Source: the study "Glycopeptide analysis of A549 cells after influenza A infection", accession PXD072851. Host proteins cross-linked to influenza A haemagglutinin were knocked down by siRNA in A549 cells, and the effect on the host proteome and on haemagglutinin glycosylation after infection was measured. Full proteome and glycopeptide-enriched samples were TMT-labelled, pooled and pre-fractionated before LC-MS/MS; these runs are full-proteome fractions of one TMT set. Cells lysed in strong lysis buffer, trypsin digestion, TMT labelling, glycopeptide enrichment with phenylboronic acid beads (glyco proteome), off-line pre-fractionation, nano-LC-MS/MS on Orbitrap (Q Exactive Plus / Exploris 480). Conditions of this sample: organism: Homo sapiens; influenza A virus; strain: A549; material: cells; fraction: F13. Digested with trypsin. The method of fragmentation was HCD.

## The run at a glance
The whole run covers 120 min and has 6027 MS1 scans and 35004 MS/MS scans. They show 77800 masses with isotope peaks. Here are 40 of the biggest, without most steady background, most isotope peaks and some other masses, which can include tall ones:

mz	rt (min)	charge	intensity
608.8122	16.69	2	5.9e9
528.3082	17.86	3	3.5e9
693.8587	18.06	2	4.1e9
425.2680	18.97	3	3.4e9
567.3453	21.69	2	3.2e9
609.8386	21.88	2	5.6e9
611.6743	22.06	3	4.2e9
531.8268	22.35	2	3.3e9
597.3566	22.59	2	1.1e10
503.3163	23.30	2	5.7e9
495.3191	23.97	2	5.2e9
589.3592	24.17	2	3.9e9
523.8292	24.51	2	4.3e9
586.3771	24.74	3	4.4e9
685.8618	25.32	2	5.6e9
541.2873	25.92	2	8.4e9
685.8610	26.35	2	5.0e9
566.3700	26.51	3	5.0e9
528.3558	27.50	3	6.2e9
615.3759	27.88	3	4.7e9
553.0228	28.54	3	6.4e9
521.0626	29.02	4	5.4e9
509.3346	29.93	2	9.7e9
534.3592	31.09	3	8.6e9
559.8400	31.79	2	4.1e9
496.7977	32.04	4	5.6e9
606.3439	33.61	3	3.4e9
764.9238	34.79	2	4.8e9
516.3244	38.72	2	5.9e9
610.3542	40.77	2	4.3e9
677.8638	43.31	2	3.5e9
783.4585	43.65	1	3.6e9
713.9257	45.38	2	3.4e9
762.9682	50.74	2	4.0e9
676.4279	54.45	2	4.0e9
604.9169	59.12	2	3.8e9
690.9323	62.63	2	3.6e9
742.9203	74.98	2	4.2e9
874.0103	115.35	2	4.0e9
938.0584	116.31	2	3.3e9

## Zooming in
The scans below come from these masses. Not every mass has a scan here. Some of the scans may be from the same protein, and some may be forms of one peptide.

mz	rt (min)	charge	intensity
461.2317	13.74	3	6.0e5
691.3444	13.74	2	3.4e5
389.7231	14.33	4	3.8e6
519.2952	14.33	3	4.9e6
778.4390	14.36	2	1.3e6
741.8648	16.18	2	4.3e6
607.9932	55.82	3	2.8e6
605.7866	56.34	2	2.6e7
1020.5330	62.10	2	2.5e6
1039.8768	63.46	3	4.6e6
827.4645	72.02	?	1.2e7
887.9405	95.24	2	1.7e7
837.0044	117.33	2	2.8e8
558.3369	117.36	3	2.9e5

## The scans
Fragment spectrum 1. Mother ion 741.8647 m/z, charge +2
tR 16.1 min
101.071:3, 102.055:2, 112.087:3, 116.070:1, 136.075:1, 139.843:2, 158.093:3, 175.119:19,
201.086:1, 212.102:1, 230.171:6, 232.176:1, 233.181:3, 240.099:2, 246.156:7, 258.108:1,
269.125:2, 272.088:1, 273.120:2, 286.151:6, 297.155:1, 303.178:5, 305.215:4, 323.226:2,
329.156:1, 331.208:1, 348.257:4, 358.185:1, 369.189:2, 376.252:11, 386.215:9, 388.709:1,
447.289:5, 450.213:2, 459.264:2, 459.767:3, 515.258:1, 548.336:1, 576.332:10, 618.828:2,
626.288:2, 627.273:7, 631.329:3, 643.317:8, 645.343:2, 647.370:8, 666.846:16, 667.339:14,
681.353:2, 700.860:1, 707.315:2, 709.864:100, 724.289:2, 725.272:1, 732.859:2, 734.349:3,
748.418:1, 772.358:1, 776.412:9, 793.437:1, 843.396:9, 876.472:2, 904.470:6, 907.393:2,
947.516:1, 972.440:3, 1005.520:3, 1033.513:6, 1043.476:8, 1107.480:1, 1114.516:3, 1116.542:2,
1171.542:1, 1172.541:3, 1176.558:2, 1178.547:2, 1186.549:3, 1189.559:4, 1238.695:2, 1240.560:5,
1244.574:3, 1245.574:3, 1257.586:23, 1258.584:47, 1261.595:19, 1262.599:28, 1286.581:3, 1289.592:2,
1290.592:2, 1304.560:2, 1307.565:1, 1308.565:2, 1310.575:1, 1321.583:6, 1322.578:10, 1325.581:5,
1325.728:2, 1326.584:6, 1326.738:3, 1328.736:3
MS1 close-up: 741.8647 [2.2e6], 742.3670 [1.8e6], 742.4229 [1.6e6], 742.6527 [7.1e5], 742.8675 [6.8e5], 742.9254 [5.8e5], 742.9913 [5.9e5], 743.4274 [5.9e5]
Peptide: [+304.2071]-AAEAEQEM[+15.9949]QR (99%)
Source protein: Merlin (NF2, P35240)
Peak annotations:
709.864 → p-CH4SO^2
175.119 → y1
376.252 → b1
576.332 → b3
843.396 → y7-CH4SO
776.412 → b5
386.215 → y3-CH4SO
647.370 → b4
1043.476 → y9-CH4SO
643.317 → y5-CH4SO
1033.513 → b7
904.470 → b6
286.151 → y2-NH3
447.289 → b2
303.178 → y2
305.215 → intact tag
348.257 → a1
158.093 → y1-NH3
112.087 → imm. R-NH3
972.440 → y8-CH4SO
1005.520 → a7
101.071 → imm. Q
876.472 → a6
1290.592 → b9-H2O
732.859 → p-H2O^2
102.055 → imm. E
907.393 → y7
450.213 → y3
707.315 → y5
772.358 → y6-CH4SO
548.336 → a3
748.418 → a5
1107.480 → y9
515.258 → y4-CH4SO

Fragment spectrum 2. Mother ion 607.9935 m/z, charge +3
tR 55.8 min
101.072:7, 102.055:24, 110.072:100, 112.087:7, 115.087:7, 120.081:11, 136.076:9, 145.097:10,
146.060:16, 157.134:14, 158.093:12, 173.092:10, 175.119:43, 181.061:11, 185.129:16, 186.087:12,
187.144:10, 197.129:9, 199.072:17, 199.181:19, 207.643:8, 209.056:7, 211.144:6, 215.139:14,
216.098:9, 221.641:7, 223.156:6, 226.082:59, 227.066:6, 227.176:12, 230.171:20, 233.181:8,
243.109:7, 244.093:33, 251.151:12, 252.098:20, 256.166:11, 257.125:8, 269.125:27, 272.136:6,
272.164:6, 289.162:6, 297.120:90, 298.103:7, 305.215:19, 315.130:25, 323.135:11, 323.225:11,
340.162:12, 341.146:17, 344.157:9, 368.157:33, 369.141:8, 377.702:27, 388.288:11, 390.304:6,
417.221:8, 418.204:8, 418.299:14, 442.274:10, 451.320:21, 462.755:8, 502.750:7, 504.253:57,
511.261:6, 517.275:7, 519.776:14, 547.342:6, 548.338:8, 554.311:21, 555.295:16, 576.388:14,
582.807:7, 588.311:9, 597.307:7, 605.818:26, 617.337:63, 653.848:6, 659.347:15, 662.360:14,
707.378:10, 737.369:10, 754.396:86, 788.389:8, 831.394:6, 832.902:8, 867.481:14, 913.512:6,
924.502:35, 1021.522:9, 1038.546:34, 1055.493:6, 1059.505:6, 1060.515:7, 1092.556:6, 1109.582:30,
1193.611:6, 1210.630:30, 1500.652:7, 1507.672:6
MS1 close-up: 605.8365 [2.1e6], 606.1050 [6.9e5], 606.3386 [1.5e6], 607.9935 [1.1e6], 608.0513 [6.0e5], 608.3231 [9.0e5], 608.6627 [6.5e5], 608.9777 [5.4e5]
Peptide: no peptide assigned

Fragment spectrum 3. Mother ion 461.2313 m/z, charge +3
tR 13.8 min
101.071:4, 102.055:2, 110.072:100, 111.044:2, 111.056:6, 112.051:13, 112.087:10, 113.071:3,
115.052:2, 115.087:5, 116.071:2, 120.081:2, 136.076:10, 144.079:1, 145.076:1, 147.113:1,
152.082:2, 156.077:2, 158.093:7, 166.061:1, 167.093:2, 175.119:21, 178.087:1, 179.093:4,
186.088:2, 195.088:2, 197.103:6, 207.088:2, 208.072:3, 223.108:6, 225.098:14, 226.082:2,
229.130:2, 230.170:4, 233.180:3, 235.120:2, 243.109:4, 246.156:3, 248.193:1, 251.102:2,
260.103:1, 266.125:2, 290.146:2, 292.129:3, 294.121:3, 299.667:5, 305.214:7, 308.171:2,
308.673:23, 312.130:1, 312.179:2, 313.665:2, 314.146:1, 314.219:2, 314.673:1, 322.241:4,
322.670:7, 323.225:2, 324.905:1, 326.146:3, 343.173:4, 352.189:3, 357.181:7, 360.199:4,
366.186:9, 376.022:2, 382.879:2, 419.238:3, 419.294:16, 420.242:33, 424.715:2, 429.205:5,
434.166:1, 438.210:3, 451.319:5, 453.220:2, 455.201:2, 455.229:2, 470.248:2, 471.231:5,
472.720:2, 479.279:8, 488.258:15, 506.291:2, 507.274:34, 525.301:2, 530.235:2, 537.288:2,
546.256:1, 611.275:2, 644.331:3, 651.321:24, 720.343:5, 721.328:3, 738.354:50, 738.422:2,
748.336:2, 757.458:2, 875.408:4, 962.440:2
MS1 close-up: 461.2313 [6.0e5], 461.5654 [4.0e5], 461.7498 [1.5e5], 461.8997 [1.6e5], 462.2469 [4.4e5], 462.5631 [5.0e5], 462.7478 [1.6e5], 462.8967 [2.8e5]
Peptide: [+304.2071]-DSHSYQNAR (99%)
Source protein: Integrin alpha-11 (ITGA11, Q9UKX5)
Peak annotations:
110.072 → imm. H
738.354 → y6
507.274 → b2
420.242 → b1
651.321 → y5
175.119 → y1
488.258 → y4
225.098 → internal SH
112.087 → imm. R-NH3
136.076 → imm. Y
366.186 → b4^2
479.279 → a2
322.670 → b3^2
305.214 → intact tag
357.181 → b4-H2O^2
158.093 → y1-NH3
197.103 → internal SH-CO
223.108 → internal SY-CO
720.343 → y6-H2O
471.231 → y4-NH3
429.205 → y7-H2O^2
101.071 → imm. Q
360.199 → y3
343.173 → y3-NH3
243.109 → internal QN
875.408 → y7
246.156 → y2
438.210 → y7^2
721.328 → y6-NH3
294.121 → internal SHS-H2O
292.129 → internal YQ
644.331 → b3
472.720 → y8-H2O^2
251.102 → internal SY
229.130 → y2-NH3
455.229 → p-H2O^3
962.440 → y8
186.088 → internal NA
313.665 → b3-H2O^2
207.088 → internal SH-H2O
470.248 → y4-H2O
314.146 → internal QNA
312.130 → internal SHS

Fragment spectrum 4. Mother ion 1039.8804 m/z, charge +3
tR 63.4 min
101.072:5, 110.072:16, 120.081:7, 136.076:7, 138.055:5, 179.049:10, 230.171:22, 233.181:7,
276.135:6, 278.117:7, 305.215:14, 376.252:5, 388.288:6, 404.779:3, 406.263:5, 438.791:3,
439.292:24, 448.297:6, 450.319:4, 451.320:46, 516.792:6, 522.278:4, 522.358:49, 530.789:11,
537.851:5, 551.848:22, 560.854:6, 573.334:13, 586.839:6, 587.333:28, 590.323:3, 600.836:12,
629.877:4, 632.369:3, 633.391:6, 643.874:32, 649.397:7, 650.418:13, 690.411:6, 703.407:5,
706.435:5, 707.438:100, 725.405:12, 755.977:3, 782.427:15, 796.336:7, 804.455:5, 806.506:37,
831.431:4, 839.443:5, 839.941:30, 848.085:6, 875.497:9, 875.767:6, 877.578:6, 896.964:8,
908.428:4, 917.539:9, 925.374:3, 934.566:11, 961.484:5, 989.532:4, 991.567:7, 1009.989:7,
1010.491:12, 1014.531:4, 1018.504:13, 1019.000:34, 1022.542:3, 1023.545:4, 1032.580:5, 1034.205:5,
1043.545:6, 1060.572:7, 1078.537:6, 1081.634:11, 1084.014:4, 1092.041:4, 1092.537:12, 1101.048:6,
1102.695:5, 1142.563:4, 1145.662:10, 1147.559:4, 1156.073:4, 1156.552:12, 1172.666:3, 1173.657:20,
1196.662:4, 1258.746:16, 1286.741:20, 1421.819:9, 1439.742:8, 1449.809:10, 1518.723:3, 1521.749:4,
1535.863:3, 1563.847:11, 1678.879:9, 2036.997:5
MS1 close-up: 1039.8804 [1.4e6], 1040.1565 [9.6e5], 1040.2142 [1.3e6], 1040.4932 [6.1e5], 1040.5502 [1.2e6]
Peptide: [+304.2071]-TSRPENAIIYNN[+0.9840]NEDFQVGQAK[+304.2071] (98%)
Source protein: Transketolase (TKT, P29401)
Peak annotations:
707.438 → y4
522.358 → y2
451.320 → y1
806.506 → y5
1019.000 → b15^2
643.874 → b9^2
839.941 → b12^2
587.333 → b8^2
1286.741 → b9
1173.657 → b8
1258.746 → a9
782.427 → b11^2
305.215 → intact tag
650.418 → y3
725.405 → b10^2
1156.552 → b17^2
1092.537 → b16^2
1010.491 → b15-NH3^2
1563.847 → b11
934.566 → y6
530.789 → b7^2
1081.634 → y7
1145.662 → a8
1449.809 → b10
875.497 → b5
1678.879 → b12
1421.819 → a10
917.539 → y6-NH3
896.964 → b13^2
1439.742 → y10
649.397 → b3
120.081 → imm. F
1060.572 → b7
136.076 → imm. Y
1009.989 → b15-H2O^2
1043.545 → b7-NH3
690.411 → y4-NH3
276.135 → internal FQ
633.391 → y3-NH3
2036.997 → b15
961.484 → b14^2
101.072 → imm. Q
1032.580 → a7
406.263 → b1
1034.205 → p-NH3^3
1147.559 → b17-H2O^2
1084.014 → b16-NH3^2
831.431 → b12-NH3^2
989.532 → b6
1196.662 → y8
522.278 → b7-NH3^2
590.323 → y8-NH3^2
632.369 → b3-NH3

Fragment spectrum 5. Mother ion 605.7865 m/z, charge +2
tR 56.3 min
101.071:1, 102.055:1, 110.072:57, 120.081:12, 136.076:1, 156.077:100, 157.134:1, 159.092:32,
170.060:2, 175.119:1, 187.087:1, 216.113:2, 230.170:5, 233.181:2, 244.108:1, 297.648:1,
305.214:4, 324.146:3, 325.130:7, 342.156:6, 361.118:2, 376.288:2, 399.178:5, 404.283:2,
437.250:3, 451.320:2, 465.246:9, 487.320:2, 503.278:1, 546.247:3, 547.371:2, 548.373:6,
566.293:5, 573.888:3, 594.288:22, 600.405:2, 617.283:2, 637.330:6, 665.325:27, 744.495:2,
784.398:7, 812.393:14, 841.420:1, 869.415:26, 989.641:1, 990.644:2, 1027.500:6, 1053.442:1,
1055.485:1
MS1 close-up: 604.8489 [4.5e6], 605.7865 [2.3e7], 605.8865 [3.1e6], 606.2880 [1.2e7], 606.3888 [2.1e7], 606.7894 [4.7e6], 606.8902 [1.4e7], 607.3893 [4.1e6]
Peptide: [+304.2071]-C[+57.0215]EAFGWH (99%)
Source protein: Transketolase (TKT, P29401)
Peak annotations:
156.077 → y1
110.072 → imm. H
159.092 → imm. W
665.325 → b3
869.415 → b5
594.288 → b2
812.393 → b4
120.081 → imm. F
465.246 → b1
784.398 → a4
1027.500 → a6
637.330 → a3
342.156 → y2
399.178 → y3
566.293 → a2
305.214 → intact tag
324.146 → y2-H2O
546.247 → y4
437.250 → a1
216.113 → internal GW-CO
617.283 → y5
841.420 → a5
102.055 → imm. E
244.108 → internal GW
1055.485 → b6

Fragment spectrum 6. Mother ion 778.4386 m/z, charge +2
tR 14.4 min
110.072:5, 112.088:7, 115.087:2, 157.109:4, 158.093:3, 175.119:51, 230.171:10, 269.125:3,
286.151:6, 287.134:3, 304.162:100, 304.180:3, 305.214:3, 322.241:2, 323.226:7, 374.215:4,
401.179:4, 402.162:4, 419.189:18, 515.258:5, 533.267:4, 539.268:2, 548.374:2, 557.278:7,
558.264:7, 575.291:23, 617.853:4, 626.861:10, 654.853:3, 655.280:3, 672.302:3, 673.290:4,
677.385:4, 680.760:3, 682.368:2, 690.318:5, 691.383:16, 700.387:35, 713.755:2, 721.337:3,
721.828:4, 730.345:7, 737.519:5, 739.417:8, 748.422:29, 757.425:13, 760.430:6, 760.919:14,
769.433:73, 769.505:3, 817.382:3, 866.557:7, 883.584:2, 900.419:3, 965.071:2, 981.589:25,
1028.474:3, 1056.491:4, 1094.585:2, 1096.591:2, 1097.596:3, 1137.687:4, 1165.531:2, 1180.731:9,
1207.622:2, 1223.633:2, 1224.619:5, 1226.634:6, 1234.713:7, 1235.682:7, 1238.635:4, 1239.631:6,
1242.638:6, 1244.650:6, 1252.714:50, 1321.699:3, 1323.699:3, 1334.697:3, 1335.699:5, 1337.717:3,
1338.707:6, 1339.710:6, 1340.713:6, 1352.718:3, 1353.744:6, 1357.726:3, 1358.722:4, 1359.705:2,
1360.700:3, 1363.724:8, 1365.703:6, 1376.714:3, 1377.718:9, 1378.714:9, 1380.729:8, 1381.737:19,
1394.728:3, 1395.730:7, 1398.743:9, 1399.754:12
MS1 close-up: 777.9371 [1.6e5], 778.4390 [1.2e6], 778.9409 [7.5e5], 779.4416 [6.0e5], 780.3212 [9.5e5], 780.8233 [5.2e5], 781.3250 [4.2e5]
Peptide: [+304.2071]-K[+304.2071]EDRDER (99%)
Source protein: Cell division cycle and apoptosis regulator protein 1 (CCAR1, Q8IX12)
Peak annotations:
304.162 → y2
769.433 → p-H2O^2
175.119 → y1
1252.714 → b5
981.589 → b3
575.291 → y4
419.189 → y3
691.383 → b6^2
626.861 → b5^2
1234.713 → b5-H2O
112.088 → imm. R-NH3
557.278 → y4-H2O
866.557 → b2
1235.682 → b5-NH3
558.264 → y4-NH3
286.151 → y2-H2O
737.519 → b1
690.318 → y5
1137.687 → b4
401.179 → y3-H2O
402.162 → y3-NH3
157.109 → y1-H2O
673.290 → y5-NH3
617.853 → b5-H2O^2
158.093 → y1-NH3
287.134 → y2-NH3
305.214 → intact tag
672.302 → y5-H2O

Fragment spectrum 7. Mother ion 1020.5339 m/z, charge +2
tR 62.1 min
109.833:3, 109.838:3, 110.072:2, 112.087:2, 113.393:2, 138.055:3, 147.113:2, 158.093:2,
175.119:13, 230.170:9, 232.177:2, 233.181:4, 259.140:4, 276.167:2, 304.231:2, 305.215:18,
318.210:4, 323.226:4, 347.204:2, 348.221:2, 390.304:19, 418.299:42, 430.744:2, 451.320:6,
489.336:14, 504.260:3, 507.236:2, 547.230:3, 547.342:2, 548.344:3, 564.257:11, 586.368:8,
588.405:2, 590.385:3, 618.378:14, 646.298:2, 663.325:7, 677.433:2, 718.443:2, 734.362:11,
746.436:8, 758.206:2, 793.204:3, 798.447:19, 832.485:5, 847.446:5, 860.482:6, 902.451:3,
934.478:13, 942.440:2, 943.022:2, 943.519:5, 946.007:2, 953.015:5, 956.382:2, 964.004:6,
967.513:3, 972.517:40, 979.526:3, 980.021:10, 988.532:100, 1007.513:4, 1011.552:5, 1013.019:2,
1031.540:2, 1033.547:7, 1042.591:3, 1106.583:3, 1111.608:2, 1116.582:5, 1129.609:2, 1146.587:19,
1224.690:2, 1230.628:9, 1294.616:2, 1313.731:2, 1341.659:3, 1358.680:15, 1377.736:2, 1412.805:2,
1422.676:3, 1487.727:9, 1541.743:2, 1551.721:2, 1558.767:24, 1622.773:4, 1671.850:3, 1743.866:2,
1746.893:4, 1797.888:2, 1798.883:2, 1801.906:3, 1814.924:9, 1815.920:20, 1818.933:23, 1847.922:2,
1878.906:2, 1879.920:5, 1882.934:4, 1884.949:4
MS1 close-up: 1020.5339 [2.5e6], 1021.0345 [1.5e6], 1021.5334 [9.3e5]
Peptide: [+304.2071]-IAEQNM[+15.9949]VSIAVGC[+57.0215]ATR (99%)
Source protein: Transketolase (TKT, P29401)
Peak annotations:
988.532 → p-CH4SO^2
418.299 → b1
1558.767 → y15-CH4SO
390.304 → a1
305.215 → intact tag
1358.680 → y13-CH4SO
489.336 → b2
618.378 → b3
934.478 → y9
175.119 → y1
564.257 → y5
734.362 → y7
1487.727 → y14-CH4SO
1230.628 → y12-CH4SO
746.436 → b4
663.325 → y6
1033.547 → y10
860.482 → b5
847.446 → y8
943.519 → b6-CH4SO
1116.582 → y11-CH4SO
832.485 → a5
1007.513 → b6
259.140 → y2-NH3
1622.773 → y15
1746.893 → b14-H2O
979.526 → a6
1042.591 → b7-CH4SO
1106.583 → b7
1422.676 → y13
590.385 → a3
547.230 → y5-NH3
1847.922 → b15-H2O
112.087 → imm. R-NH3
1377.736 → b10
276.167 → y2
347.204 → y3
1551.721 → y14
1313.731 → b10-CH4SO
1412.805 → b11-CH4SO
158.093 → y1-NH3
646.298 → y6-NH3
718.443 → a4
507.236 → y4
1294.616 → y12

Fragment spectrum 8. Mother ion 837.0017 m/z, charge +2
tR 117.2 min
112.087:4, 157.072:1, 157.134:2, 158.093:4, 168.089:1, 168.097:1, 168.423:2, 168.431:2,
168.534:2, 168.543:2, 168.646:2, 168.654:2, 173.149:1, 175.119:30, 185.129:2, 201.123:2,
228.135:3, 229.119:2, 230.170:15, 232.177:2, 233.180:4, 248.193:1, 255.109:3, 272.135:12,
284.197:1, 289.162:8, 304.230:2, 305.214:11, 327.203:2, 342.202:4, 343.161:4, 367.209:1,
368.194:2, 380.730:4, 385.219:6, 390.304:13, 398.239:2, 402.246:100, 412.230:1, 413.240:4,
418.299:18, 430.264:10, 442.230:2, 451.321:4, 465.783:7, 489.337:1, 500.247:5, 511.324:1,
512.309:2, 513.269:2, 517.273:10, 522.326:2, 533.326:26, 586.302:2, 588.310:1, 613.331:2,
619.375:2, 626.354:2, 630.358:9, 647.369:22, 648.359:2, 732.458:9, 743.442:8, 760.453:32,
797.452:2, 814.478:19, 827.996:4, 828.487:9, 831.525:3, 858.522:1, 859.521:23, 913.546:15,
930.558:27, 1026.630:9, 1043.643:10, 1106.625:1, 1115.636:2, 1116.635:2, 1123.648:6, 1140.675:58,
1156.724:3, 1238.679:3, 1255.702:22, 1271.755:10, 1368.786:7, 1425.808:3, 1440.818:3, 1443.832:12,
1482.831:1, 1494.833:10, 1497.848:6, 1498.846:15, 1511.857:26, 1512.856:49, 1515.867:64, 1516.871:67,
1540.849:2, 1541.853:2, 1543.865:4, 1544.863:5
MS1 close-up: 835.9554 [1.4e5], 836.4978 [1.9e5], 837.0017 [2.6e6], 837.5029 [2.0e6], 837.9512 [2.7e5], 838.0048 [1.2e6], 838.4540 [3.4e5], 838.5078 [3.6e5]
Peptide: [+304.2071]-LDNLVAILDINR (99%)
Source protein: Transketolase (TKT, P29401)
Peak annotations:
402.246 → y3
1140.675 → y10
760.453 → b4
175.119 → y1
930.558 → b6
533.326 → b2
859.521 → b5
647.369 → b3
1255.702 → y11
814.478 → y7
418.299 → b1
913.546 → y8
390.304 → a1
272.135 → y2-NH3
305.214 → intact tag
517.273 → y4
1043.643 → b7
1271.755 → b9
1026.630 → y9
732.458 → a4
828.487 → p-NH3^2
630.358 → y5
289.162 → y2
743.442 → y6
385.219 → y3-NH3
1123.648 → y10-NH3
500.247 → y4-NH3
112.087 → imm. R-NH3
827.996 → p-H2O^2
158.093 → y1-NH3
343.161 → internal DNL
413.240 → internal AILD
342.202 → internal ILD
1156.724 → b8
228.135 → internal NL
1238.679 → y11-NH3
831.525 → a5
398.239 → internal NLVA
229.119 → internal LD
201.123 → internal LD-CO
619.375 → a3
185.129 → internal AI
157.134 → internal AI-CO
797.452 → y7-NH3
613.331 → y5-NH3
442.230 → internal DNLV
327.203 → internal NLV
284.197 → internal LVA

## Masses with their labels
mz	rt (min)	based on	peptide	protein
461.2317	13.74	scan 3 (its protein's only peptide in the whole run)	[+304.2071]-DSHSYQNAR	ITGA11 (rests on one peptide)
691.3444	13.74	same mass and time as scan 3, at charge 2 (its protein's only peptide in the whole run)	[+304.2071]-DSHSYQNAR	ITGA11 (rests on one peptide)
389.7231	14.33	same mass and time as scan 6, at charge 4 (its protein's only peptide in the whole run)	[+304.2071]-K[+304.2071]EDRDER	CCAR1 (rests on one peptide)
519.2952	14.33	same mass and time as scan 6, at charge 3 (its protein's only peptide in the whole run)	[+304.2071]-K[+304.2071]EDRDER	CCAR1 (rests on one peptide)
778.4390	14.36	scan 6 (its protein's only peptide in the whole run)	[+304.2071]-K[+304.2071]EDRDER	CCAR1 (rests on one peptide)
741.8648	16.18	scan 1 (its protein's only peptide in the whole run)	[+304.2071]-AAEAEQEM[+15.9949]QR	NF2 (rests on one peptide)
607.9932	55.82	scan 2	unlabelled	-
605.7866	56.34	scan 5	[+304.2071]-C[+57.0215]EAFGWH	TKT
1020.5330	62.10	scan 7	[+304.2071]-IAEQNM[+15.9949]VSIAVGC[+57.0215]ATR	TKT
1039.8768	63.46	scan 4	[+304.2071]-TSRPENAIIYNN[+0.9840]NEDFQVGQAK[+304.2071]	TKT
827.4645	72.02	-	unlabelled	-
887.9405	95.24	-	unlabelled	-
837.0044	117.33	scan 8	[+304.2071]-LDNLVAILDINR	TKT
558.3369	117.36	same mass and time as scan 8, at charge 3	[+304.2071]-LDNLVAILDINR	TKT

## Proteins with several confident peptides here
- Scans 4, 5, 7 and 8: 4 peptides of Transketolase (TKT, P29401). These scans cover residues 175-186, 206-212, 364-379 and 472-493 of its 623 residues.